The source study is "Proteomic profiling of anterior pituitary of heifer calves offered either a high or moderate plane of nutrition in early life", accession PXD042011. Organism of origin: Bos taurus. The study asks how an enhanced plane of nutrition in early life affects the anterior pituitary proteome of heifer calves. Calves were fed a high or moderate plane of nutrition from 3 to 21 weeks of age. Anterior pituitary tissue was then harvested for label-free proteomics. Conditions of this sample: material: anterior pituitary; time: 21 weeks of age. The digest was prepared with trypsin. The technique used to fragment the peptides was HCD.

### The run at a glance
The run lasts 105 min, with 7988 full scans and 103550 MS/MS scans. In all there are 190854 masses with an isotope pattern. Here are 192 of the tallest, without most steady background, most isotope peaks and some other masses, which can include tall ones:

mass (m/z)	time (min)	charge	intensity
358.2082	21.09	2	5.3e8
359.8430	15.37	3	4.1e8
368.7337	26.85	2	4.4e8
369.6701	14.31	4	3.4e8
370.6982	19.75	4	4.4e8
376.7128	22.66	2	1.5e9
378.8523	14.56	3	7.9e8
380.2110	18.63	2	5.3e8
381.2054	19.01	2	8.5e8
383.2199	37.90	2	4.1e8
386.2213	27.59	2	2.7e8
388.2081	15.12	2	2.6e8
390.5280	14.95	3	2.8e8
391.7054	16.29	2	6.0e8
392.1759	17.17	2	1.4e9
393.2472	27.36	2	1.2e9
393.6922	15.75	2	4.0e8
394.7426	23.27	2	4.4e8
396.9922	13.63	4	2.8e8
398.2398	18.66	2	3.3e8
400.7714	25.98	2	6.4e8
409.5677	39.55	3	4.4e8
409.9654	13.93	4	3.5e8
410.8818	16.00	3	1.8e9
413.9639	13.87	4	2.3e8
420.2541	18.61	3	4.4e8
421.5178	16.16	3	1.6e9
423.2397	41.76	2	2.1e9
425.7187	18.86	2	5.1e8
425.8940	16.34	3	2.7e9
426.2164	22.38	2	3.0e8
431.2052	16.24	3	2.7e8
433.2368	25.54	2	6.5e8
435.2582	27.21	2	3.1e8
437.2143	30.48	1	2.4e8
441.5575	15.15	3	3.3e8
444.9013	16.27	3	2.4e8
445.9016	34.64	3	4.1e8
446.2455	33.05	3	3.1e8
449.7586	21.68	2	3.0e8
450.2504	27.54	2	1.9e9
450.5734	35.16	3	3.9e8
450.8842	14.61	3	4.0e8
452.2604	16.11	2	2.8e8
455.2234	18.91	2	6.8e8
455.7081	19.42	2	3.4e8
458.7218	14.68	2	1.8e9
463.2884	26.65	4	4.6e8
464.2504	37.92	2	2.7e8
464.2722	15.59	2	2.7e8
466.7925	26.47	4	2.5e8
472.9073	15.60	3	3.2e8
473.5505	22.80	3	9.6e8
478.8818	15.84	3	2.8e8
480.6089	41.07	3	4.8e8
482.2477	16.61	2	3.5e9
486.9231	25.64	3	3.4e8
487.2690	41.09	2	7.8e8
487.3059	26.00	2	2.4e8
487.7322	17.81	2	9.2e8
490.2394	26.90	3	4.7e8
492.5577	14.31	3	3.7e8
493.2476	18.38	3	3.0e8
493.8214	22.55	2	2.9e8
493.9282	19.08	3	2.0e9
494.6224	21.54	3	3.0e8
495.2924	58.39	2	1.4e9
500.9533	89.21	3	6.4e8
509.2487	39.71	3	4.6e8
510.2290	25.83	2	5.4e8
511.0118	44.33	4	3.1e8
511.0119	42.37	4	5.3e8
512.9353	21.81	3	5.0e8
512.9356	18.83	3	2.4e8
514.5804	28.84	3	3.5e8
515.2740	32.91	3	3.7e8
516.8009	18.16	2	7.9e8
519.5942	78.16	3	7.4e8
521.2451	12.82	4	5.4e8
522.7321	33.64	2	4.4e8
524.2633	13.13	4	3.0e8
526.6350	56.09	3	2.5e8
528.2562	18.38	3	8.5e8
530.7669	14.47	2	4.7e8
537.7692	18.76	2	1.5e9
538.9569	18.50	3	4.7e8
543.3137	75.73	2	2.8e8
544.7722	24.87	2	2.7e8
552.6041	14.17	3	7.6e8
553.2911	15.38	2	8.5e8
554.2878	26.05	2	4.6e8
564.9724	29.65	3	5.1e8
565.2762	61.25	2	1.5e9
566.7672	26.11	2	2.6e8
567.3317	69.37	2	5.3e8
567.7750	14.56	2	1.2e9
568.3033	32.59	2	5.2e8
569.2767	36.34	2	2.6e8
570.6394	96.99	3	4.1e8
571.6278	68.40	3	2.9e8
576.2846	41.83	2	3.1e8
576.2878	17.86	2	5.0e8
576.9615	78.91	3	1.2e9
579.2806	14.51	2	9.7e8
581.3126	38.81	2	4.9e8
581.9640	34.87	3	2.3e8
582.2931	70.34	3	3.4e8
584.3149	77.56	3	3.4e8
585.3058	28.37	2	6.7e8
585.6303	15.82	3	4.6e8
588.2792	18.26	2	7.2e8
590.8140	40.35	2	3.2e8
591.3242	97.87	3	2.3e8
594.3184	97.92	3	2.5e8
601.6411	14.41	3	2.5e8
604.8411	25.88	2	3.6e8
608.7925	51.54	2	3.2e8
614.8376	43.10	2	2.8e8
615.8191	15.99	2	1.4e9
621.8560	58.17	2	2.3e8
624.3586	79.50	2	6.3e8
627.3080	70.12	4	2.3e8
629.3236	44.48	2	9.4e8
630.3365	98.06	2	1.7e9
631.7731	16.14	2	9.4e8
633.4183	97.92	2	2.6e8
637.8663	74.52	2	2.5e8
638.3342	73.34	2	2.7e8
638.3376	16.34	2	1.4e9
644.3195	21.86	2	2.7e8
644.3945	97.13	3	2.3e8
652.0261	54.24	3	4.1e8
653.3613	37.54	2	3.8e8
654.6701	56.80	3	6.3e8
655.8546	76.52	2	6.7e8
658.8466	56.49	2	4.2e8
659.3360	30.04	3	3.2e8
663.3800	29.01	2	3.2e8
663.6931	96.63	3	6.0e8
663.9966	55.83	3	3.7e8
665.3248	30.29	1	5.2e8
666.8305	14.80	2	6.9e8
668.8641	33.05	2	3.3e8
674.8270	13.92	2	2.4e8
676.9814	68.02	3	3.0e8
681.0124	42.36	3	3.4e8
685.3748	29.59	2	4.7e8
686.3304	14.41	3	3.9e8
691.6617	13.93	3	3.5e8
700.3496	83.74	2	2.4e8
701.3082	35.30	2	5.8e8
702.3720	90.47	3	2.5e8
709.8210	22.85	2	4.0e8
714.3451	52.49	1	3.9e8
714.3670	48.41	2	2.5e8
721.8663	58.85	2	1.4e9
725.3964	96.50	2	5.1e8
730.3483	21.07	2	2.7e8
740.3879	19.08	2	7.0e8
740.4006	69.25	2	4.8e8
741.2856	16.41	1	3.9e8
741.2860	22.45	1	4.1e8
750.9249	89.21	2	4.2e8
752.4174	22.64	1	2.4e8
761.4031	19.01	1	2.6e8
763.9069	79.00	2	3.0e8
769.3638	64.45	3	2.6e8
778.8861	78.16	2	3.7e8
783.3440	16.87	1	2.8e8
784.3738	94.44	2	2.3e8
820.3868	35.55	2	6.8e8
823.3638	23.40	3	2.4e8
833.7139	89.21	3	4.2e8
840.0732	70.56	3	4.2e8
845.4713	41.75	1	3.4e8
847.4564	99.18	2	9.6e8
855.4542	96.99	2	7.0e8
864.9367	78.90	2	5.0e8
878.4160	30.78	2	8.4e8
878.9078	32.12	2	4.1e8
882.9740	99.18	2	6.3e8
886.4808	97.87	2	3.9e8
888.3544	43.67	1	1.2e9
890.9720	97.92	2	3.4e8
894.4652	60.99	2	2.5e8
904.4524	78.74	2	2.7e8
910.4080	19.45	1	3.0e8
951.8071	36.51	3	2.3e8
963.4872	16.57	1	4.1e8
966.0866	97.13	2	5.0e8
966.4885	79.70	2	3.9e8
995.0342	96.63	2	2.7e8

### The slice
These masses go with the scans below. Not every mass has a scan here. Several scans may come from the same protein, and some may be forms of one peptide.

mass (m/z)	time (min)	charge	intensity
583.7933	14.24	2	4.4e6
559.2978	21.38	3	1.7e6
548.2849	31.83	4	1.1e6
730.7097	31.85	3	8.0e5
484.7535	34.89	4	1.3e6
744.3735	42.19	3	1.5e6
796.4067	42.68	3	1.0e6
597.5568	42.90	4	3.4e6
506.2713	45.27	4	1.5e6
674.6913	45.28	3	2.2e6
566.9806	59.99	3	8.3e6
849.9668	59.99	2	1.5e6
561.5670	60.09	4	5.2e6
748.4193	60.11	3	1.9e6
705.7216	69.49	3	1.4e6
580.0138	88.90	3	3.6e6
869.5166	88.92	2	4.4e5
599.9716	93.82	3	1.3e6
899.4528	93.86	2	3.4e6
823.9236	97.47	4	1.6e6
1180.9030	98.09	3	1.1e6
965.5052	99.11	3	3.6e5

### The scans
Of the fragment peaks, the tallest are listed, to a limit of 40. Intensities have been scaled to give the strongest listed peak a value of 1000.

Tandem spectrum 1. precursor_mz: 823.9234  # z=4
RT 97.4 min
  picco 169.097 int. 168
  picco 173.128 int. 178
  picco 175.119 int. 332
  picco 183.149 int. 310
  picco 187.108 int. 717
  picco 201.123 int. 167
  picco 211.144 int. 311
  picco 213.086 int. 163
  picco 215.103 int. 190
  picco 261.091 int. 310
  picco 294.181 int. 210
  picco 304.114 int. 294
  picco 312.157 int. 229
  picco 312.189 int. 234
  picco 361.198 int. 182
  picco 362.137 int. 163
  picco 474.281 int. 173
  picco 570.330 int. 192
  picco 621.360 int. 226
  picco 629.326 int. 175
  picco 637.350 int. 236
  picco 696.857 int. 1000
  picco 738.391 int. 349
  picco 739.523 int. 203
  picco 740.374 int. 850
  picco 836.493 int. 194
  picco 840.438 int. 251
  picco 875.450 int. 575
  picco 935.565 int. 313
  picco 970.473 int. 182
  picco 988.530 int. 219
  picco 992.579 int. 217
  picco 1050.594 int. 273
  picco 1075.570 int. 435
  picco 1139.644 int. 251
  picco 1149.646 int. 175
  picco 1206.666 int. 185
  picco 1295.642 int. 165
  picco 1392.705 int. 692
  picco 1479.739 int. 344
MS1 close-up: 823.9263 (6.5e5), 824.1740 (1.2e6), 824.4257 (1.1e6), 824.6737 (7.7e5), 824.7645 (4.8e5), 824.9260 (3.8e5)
Marked peaks: 175.119 -> y1 | 361.198 -> y2 | 474.281 -> y3 | 637.350 -> y4 | 738.391 -> y5 | 875.450 -> y6 | 988.530 -> y7 | 1075.570 -> y8 | 1295.642 -> y10 | 1392.705 -> y11 | 696.857 -> y11²⁺ | 1479.739 -> y12 | 740.374 -> y12²⁺ | 840.438 -> y14²⁺ | 970.473 -> y16²⁺ | 215.103 -> b2 | 312.157 -> b3 | 1050.594 -> b10 | 1149.646 -> b11 | 1206.666 -> b12 | 621.360 -> b6-H2O | 187.108 -> a2 | 169.097 -> int. PA | 173.128 -> int. TV-CO | 183.149 -> int. PL-CO | 201.123 -> int. TV | 211.144 -> int. PL | 213.086 -> int. DP | 261.091 -> int. ME | 294.181 -> int. PLT-H2O | 312.189 -> int. PLT | 362.137 -> int. MET
Peptide: DVPLTIKDPAVGFMETVSPGYSIHTYLWR
Match confidence: confident, 99%

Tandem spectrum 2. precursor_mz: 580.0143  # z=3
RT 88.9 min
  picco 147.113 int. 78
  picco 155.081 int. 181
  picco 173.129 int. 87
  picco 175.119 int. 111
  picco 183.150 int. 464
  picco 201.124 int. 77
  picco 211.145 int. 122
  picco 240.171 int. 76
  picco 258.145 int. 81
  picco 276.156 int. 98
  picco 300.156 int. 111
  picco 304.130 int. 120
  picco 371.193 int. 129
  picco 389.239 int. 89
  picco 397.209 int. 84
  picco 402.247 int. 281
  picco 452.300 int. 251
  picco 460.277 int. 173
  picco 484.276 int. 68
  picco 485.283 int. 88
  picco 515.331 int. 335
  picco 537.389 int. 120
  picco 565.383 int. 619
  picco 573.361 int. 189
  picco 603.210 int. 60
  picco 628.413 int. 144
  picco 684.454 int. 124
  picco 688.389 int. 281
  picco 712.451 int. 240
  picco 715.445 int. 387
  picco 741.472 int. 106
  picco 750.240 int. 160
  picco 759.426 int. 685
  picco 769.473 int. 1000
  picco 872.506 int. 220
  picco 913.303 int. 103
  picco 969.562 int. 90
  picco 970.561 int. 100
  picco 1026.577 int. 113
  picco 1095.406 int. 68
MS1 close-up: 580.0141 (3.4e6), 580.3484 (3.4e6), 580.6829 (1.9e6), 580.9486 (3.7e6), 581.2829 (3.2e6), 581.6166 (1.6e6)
Marked peaks: 147.113 -> y1 | 276.156 -> y2 | 389.239 -> y3 | 460.277 -> y4 | 573.361 -> y5 | 688.389 -> y6 | 759.426 -> y7 | 872.506 -> y8 | 969.562 -> y9 | 485.283 -> y9²⁺ | 1026.577 -> y10 | 452.300 -> b4 | 565.383 -> b5 | 712.451 -> b6 | 769.473 -> b7 | 258.145 -> y2-H2O | 537.389 -> a5 | 684.454 -> a6 | 155.081 -> int. GP | 183.150 -> int. PI-CO | 211.145 -> int. PI | 300.156 -> int. IAD | 371.193 -> int. ADIA | 397.209 -> int. PIAD | 970.561 -> y9+i
Peptide: RPVVLFGPIADIALEK
Match confidence: confident, 99%
Further peaks fit a co-eluting peptide: M(+15.99)PC(+57.02)TEDYLSLILNR, 3+, precursor 580.95. Ions: 175.119 -> y1 | 402.247 -> y3 | 515.331 -> y4 | 628.413 -> y5 | 715.445 -> y6 | 750.240 -> b6 | 913.303 -> b7

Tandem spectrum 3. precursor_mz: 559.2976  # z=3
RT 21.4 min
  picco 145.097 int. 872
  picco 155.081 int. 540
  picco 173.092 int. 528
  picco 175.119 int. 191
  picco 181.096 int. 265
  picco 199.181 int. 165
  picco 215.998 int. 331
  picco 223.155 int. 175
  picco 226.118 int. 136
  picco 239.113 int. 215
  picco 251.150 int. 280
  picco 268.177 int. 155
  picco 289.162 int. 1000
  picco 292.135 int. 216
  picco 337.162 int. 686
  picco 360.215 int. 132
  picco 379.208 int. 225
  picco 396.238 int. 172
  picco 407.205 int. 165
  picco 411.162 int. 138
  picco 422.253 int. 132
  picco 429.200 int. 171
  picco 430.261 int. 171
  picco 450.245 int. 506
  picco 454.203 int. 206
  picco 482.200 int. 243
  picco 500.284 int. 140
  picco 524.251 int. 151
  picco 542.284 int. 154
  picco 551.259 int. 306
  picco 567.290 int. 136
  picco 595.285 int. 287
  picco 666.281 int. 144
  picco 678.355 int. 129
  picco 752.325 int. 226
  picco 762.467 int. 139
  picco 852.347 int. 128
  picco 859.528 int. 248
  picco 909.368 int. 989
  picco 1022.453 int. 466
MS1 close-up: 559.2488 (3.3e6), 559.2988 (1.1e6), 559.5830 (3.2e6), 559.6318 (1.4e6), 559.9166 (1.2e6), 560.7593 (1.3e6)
Marked peaks: 175.119 -> y1 | 762.467 -> y7 | 859.528 -> y8 | 430.261 -> y8²⁺ | 292.135 -> b2 | 422.253 -> y4-H2O
Peptide: YQEEAPVPPPKPAPR
Match confidence: fairly confident, 90%

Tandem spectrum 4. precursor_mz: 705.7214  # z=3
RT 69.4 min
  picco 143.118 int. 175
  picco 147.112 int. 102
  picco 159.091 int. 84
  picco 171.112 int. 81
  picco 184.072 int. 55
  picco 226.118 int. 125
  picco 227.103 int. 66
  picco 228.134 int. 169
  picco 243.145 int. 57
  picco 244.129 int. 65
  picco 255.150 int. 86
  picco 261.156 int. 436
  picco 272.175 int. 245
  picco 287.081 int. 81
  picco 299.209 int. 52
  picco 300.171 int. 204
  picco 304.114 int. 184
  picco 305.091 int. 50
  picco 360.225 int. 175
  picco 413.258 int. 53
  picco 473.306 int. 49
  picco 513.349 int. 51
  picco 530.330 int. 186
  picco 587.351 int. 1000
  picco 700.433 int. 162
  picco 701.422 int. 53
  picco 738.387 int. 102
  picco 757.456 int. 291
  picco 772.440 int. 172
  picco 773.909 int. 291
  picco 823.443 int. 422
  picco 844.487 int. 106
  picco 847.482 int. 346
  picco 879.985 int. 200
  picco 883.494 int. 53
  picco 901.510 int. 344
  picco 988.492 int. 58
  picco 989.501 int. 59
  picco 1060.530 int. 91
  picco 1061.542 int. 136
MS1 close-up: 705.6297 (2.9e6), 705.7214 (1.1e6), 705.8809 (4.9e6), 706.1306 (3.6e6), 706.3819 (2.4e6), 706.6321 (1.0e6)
Marked peaks: 272.175 -> y2 | 847.482 -> y7 | 772.440 -> b8 | 255.150 -> y2-NH3
Peptide: APPRPGPVPEAAQPFLFAPR
Match confidence: tentative, 60%
Not ruled out: something else, tentative, 40%
Further peaks fit a co-eluting peptide: WLLSHTEQRPQVAVIC(+57.02)GSGLGGLVNK, 4+, precursor 705.63. Ions: 147.112 -> y1 | 261.156 -> y2 | 300.171 -> b2 | 360.225 -> y3 | 413.258 -> b3 | 473.306 -> y4 | 530.330 -> y5 | 587.351 -> y6 | 700.433 -> y7 | 757.456 -> y8 | 844.487 -> y9 | 901.510 -> y10 | 1061.542 -> y11

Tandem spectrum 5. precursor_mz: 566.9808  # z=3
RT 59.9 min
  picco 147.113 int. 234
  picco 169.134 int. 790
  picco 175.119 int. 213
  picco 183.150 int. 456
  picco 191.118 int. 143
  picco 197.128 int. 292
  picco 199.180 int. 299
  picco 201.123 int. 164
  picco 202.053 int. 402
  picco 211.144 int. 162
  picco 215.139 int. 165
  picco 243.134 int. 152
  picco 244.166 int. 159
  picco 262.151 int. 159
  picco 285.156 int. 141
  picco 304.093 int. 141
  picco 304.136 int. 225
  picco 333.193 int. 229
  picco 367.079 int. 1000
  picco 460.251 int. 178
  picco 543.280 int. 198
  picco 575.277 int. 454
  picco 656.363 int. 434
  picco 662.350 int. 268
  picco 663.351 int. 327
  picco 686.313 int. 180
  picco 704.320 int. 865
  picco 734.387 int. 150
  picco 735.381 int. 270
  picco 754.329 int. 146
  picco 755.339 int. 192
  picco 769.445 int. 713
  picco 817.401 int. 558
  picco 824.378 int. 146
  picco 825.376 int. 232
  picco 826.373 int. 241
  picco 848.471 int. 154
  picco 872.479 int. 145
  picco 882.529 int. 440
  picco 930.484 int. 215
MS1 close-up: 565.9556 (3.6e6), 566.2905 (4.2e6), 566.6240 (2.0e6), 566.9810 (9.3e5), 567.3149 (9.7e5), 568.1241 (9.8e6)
Marked peaks: 147.113 -> y1 | 460.251 -> y4 | 575.277 -> y5 | 704.320 -> y6 | 817.401 -> y7 | 930.484 -> y8 | 543.280 -> b5 | 656.363 -> b6 | 769.445 -> b7 | 882.529 -> b8 | 201.123 -> y2-NH3 | 686.313 -> y6-H2O
Peptide: KLGEDLLLLEDQNAK
Match confidence: confident, 99%

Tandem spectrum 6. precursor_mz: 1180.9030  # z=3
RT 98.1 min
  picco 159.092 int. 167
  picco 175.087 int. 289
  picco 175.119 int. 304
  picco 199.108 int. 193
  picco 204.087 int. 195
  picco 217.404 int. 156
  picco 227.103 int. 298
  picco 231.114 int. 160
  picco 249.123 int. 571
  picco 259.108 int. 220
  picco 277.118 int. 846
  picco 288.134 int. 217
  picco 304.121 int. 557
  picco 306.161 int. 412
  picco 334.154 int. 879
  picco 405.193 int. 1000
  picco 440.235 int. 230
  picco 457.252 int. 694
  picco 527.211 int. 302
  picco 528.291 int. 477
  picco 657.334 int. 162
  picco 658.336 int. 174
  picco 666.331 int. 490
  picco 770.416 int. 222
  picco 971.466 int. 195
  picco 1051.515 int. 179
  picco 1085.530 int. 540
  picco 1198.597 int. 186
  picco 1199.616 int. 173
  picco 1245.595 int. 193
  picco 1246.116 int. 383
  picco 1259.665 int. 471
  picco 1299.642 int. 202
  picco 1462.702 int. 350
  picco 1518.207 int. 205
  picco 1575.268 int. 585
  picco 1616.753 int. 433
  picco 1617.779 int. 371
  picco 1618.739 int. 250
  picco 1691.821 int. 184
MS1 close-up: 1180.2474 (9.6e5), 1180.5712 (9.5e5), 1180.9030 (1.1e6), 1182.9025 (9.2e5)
Marked peaks: 175.119 -> y1 | 440.235 -> y3 | 666.331 -> y5 | 971.466 -> y8 | 1616.753 -> y13 | 1245.595 -> y22²⁺ | 334.154 -> b2 | 405.193 -> b3 | 658.336 -> b6-H2O | 306.161 -> a2 | 159.092 -> imm. W
Peptide: FWAVTAENEPTAGLLTGYPFQC(+57.02)LGFTPEHQR at M+3
Match confidence: leaning, 75%
Not ruled out: FWAVTAEN(+0.98)EPTAGLLTGYPFQC(+57.02)LGFTPEHQR at M+2, doubtful, 15%

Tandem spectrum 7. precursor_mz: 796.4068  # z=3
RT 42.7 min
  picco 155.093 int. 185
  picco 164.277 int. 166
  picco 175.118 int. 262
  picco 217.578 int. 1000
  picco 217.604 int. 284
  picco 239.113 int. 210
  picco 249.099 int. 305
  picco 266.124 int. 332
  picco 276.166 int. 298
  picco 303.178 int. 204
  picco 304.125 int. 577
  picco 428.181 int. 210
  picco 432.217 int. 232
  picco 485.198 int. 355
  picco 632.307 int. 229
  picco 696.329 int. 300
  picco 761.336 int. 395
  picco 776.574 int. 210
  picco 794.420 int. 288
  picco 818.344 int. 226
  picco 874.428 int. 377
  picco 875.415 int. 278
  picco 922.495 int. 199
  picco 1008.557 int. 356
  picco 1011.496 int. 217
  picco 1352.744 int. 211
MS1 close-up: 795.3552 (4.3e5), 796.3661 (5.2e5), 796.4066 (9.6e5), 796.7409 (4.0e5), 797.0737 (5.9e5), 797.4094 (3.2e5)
Marked peaks: 175.118 -> y1 | 303.178 -> y3 | 432.217 -> y4 | 632.307 -> y6 | 761.336 -> y7 | 874.428 -> y8 | 1011.496 -> y9
Peptide: RLQQHIQELETHLEAEEGAR
Match confidence: fairly confident, 90%

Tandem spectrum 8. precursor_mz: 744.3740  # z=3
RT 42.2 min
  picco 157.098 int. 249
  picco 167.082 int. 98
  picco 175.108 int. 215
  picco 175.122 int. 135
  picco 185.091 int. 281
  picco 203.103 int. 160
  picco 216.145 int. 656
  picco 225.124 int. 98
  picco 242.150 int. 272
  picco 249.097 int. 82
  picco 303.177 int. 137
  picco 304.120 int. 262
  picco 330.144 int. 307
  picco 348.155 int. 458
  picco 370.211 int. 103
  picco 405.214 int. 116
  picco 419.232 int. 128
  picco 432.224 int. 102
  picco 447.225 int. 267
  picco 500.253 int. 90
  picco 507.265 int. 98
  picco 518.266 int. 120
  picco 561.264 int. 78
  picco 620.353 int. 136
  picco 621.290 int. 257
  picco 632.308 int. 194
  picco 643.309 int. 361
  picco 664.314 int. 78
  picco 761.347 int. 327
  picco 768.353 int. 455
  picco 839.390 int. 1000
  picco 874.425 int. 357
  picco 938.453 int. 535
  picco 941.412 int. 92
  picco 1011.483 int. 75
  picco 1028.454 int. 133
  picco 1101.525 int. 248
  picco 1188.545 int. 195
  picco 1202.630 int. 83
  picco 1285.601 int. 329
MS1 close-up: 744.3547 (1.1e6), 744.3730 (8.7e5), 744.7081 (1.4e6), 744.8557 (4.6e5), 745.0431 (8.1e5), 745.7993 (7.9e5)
Compared with scan 7, the neutral mass is about 156.10 Da lighter. The peaks in common include scan 7's y1, y3, y4, y6, y7, y8 and y9.
Marked peaks: 175.122 -> y1 | 303.177 -> y3 | 432.224 -> y4 | 561.264 -> y5 | 632.308 -> y6 | 761.347 -> y7 | 874.425 -> y8 | 1011.483 -> y9 | 621.290 -> y11²⁺ | 242.150 -> b2 | 370.211 -> b3 | 507.265 -> b4 | 620.353 -> b5 | 225.124 -> b2-NH3 | 1202.630 -> b10-H2O
Peptide: LQQHIQELETHLEAEEGAR
Match confidence: confident, 99%

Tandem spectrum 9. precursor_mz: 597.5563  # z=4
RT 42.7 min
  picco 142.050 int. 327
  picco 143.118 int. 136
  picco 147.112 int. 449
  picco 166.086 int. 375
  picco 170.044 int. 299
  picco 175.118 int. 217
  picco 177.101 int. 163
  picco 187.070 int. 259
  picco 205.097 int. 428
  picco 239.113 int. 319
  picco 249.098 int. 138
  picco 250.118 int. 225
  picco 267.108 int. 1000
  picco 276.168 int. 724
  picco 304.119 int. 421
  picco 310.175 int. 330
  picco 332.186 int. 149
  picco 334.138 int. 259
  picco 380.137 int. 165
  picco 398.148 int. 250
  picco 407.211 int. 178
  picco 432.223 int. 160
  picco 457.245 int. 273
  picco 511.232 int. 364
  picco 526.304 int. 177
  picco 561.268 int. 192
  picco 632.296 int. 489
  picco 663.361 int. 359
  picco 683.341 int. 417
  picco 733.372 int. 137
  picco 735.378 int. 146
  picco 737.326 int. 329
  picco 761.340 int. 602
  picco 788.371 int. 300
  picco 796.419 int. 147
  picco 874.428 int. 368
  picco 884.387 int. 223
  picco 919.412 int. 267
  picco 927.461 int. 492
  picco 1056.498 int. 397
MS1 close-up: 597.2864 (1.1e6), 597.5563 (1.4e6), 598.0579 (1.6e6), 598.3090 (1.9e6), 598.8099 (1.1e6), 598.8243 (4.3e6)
The same neutral mass as scan 7, at another charge and at about the same time. The peaks in common include that scan's y1, y4, y6, y7 and y8.
Marked peaks: 175.118 -> y1 | 432.223 -> y4 | 561.268 -> y5 | 632.296 -> y6 | 761.340 -> y7 | 874.428 -> y8 | 526.304 -> b4 | 663.361 -> b5 | 332.186 -> b5²⁺
Peptide: RLQQHIQELETHLEAEEGAR
Match confidence: fairly confident, 90%
Further peaks fit a co-eluting peptide: HEMLPEFYK, 2+, precursor 597.29. Ions: 147.112 -> y1 | 267.108 -> b2 | 310.175 -> y2 | 398.148 -> b3 | 457.245 -> y3 | 511.232 -> b4 | 683.341 -> y5 | 737.326 -> b6 | 796.419 -> y6 | 927.461 -> y7 | 1056.498 -> y8

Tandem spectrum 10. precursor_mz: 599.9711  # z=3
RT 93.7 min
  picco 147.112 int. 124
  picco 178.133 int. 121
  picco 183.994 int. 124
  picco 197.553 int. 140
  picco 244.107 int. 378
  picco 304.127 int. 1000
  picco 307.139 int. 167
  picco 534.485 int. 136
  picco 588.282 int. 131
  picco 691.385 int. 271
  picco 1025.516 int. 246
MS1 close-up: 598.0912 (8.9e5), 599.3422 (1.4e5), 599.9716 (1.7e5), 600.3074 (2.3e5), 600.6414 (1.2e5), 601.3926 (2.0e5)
Marked peaks: 147.112 -> y1 | 307.139 -> y2 | 1025.516 -> y9 | 244.107 -> b2 | 588.282 -> y5-NH3
Peptide: GWAPTFIGYSLQGLC(+57.02)K
Match confidence: fairly confident, 90%

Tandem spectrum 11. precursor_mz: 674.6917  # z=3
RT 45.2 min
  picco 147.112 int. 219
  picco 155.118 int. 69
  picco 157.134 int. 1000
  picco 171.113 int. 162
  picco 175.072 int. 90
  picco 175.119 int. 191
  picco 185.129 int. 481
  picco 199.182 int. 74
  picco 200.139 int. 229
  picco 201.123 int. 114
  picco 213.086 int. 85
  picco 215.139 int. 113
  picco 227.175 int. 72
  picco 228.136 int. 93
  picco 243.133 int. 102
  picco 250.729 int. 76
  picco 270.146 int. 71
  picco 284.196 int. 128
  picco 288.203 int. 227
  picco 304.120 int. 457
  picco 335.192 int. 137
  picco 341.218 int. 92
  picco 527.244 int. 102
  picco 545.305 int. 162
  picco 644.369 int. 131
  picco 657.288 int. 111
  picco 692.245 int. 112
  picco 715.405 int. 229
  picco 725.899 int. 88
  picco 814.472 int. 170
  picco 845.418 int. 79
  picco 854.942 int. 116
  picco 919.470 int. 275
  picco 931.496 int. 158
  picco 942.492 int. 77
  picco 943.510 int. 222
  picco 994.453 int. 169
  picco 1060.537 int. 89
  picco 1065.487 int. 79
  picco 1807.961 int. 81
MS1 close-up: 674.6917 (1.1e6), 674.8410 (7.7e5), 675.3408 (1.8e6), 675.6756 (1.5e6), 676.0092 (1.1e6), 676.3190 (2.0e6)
Marked peaks: 175.119 -> y1 | 288.203 -> y2 | 545.305 -> y4 | 644.369 -> y5 | 715.405 -> y6 | 814.472 -> y7 | 943.510 -> y8 | 725.899 -> y12²⁺ | 854.942 -> y14²⁺ | 919.470 -> y15²⁺ | 185.129 -> b2 | 942.492 -> b8 | 157.134 -> a2 | 171.113 -> int. VA | 215.139 -> int. LE-CO | 243.133 -> int. LE
Peptide: ALEEETRIHEVAVQELR
Match confidence: confident, 99%

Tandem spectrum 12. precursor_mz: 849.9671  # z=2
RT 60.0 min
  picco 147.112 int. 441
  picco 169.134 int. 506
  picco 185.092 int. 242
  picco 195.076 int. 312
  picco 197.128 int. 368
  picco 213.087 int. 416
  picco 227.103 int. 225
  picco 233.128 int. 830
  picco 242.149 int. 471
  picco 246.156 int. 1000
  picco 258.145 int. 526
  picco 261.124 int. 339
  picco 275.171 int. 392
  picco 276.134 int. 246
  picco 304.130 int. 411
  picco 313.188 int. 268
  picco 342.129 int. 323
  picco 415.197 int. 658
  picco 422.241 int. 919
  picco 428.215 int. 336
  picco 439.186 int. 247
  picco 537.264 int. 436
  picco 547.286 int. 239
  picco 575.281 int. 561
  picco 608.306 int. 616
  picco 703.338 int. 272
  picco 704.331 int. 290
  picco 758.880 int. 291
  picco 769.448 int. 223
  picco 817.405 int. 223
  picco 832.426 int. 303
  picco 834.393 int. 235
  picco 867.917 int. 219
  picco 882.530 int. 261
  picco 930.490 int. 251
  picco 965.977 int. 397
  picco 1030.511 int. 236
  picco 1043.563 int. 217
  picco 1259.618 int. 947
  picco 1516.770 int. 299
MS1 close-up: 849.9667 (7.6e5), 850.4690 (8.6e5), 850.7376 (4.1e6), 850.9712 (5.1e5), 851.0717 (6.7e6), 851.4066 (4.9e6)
The same neutral mass as scan 5, in a different charge state and at about the same time. Recurring here: scan 5's b7, b8, y1, y5, y6, y7 and y8.
Marked peaks: 147.112 -> y1 | 575.281 -> y5 | 704.331 -> y6 | 817.405 -> y7 | 930.490 -> y8 | 1043.563 -> y9 | 769.448 -> b7 | 882.530 -> b8
Peptide: KLGEDLLLLEDQNAK
Match confidence: fairly confident, 90%

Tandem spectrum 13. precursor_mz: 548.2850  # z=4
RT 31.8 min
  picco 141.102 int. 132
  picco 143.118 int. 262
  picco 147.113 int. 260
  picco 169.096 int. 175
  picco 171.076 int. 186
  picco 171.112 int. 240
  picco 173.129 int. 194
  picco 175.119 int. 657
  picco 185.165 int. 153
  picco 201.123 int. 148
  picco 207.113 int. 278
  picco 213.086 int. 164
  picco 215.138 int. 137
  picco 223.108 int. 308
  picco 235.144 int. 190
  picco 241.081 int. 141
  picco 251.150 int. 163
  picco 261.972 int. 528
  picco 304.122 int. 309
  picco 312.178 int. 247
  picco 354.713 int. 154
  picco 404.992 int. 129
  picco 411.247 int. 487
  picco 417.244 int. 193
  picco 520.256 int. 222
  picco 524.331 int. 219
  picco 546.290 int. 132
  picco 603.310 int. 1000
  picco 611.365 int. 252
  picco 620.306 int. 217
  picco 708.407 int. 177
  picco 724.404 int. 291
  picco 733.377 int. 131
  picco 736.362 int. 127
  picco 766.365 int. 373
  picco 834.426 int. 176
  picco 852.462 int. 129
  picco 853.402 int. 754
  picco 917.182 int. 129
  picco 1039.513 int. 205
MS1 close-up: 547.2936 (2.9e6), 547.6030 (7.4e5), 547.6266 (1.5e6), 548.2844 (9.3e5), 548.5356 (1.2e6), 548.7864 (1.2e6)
Marked peaks: 175.119 -> y1 | 417.244 -> y3 | 546.290 -> y4 | 603.310 -> y5 | 766.365 -> y6 | 853.402 -> y7 | 724.404 -> b7
Peptide: GRKEPGVPASASTVSYGELER
Match confidence: fairly confident, 90%

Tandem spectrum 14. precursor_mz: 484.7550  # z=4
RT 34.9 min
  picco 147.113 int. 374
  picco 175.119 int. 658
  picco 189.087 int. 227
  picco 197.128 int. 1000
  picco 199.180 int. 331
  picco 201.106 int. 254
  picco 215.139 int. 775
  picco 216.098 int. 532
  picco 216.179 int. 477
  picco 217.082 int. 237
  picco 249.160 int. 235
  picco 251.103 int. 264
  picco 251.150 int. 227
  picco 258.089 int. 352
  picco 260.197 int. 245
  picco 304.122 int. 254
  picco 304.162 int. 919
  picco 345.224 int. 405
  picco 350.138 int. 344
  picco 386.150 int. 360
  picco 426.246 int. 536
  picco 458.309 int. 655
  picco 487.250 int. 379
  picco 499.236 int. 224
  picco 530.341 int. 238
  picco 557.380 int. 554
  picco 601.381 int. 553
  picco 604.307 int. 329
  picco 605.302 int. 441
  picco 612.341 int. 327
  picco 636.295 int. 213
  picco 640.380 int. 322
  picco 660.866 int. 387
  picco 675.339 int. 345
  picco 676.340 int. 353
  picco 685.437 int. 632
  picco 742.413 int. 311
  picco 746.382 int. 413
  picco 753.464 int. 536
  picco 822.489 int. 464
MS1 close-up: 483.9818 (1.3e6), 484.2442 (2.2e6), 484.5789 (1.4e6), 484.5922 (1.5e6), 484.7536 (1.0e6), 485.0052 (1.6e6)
Marked peaks: 147.113 -> y1 | 260.197 -> y2 | 487.250 -> b5
Peptide: KSEAAFPDHVDTQHLIK
Match confidence: tentative, 60%
Not ruled out: something else, tentative, 40%
Further peaks fit a co-eluting peptide: MPC(+57.02)QLHQVIVAR, 3+, precursor 484.59. Ions: 175.119 -> y1 | 345.224 -> y3 | 458.309 -> y4 | 557.380 -> y5 | 685.437 -> y6 | 822.489 -> y7

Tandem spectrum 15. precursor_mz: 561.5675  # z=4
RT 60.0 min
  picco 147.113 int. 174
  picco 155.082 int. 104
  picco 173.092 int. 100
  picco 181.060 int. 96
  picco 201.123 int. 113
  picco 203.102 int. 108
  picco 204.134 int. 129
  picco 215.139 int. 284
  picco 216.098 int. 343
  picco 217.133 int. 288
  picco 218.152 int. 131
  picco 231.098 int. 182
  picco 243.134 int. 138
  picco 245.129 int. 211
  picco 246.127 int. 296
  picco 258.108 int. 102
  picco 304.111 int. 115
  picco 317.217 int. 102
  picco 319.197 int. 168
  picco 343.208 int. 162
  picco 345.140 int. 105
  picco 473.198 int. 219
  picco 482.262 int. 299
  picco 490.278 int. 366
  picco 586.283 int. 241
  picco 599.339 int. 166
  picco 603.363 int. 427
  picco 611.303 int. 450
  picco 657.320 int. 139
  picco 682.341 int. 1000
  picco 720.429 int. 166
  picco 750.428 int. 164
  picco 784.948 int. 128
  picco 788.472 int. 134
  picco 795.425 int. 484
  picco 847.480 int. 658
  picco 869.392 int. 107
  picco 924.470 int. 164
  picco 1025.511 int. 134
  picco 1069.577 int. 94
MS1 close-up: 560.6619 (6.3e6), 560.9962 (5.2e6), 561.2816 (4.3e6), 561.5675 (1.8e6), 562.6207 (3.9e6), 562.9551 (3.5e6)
Marked peaks: 343.208 -> y3 | 490.278 -> y4 | 603.363 -> y5 | 750.428 -> y6 | 847.480 -> y7 | 599.339 -> b12²⁺
Peptide: KAPPRPGPVPEAAQPFLFAPR
Match confidence: fairly confident, 90%

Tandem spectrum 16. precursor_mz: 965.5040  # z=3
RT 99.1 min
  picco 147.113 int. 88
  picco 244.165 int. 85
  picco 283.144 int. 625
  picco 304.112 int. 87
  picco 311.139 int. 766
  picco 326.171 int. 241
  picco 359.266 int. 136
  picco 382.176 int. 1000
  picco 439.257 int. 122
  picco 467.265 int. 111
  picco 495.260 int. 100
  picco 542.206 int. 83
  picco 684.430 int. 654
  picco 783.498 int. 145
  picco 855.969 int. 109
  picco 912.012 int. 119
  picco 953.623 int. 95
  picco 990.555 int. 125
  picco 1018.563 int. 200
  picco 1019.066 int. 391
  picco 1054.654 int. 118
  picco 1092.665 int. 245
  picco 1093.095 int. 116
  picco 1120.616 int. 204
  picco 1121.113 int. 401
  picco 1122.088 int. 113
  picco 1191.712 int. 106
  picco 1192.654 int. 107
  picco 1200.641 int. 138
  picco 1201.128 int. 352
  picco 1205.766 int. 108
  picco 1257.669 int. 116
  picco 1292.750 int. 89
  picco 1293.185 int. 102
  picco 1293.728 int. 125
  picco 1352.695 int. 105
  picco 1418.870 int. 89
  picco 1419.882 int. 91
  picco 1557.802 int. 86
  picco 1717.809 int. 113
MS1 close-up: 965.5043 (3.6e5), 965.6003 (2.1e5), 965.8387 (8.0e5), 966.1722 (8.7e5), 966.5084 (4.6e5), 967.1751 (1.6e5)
Marked peaks: 147.113 -> y1 | 359.266 -> y3 | 684.430 -> y6 | 783.498 -> y7 | 1054.654 -> y10 | 1191.712 -> y11 | 1292.750 -> y12 | 912.012 -> y17²⁺ | 1018.563 -> y20²⁺ | 1120.616 -> y22²⁺ | 311.139 -> b2 | 382.176 -> b3 | 495.260 -> b4 | 283.144 -> a2 | 467.265 -> a4 | 326.171 -> int. PLD | 439.257 -> int. PLDL | 1019.066 -> y20²⁺+i | 1121.113 -> y22²⁺+i
Peptide: FYALC(+57.02)GFGGVLSC(+57.02)GLTHTAVVPLDLVK
Match confidence: confident, 99%

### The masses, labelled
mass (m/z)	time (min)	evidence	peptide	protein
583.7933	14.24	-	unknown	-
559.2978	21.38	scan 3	YQEEAPVPPPKPAPR	TJP2
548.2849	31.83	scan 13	GRKEPGVPASASTVSYGELER	MYH14
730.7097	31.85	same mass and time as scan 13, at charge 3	GRKEPGVPASASTVSYGELER	MYH14
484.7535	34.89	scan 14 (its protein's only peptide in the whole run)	KSEAAFPDHVDTQHLIK (uncertain)	TTC8, if the peptide is right (rests on one peptide)
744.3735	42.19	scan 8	LQQHIQELETHLEAEEGAR	MYH14
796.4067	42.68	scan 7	RLQQHIQELETHLEAEEGAR	MYH14
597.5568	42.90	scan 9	RLQQHIQELETHLEAEEGAR	MYH14
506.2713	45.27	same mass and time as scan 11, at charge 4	ALEEETRIHEVAVQELR	MYH14
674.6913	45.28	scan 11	ALEEETRIHEVAVQELR	MYH14
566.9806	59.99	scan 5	KLGEDLLLLEDQNAK	MYH14
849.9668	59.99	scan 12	KLGEDLLLLEDQNAK	MYH14
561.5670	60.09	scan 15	KAPPRPGPVPEAAQPFLFAPR	MYH14
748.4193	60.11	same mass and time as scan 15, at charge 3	KAPPRPGPVPEAAQPFLFAPR	MYH14
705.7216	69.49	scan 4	APPRPGPVPEAAQPFLFAPR (uncertain)	MYH14, if the peptide is right
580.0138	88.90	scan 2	RPVVLFGPIADIALEK	TJP2
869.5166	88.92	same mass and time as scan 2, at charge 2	RPVVLFGPIADIALEK	TJP2
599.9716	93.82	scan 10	GWAPTFIGYSLQGLC(+57.02)K	SLC25A3
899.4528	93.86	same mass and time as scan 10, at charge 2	GWAPTFIGYSLQGLC(+57.02)K	SLC25A3
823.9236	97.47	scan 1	DVPLTIKDPAVGFMETVSPGYSIHTYLWR	GBA1
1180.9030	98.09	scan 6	FWAVTAENEPTAGLLTGYPFQC(+57.02)LGFTPEHQR at M+3 (uncertain)	GBA1
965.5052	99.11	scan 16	FYALC(+57.02)GFGGVLSC(+57.02)GLTHTAVVPLDLVK	a variant or close relative of SLC25A3

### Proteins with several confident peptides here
- Scans 1 and 6: 2 peptides of Lysosomal acid glucosylceramidase (GBA1, Q2KHZ8). These scans cover residues 266-296 and 506-534 of its 536 residues.
- Scans 2 and 3: 2 peptides of Tight junction protein 2 (TJP2, A0A3Q1NJS7). These scans cover residues 463-477 and 715-730 of its 1174 residues.
- Scans 5, 7, 8, 9, 11, 12, 13 and 15: 6 peptides of Myosin heavy chain 14 (MYH14, A0AAA9S4Q7). These scans cover residues 98-118, 311-331, 1059-1078, 1094-1108 and 1294-1310 of its 2093 residues. Scan 4 may belong here too.
- Scans 10 and 16: 2 peptides of Solute carrier family 25 member 3 (SLC25A3, P12234) or of its close relatives.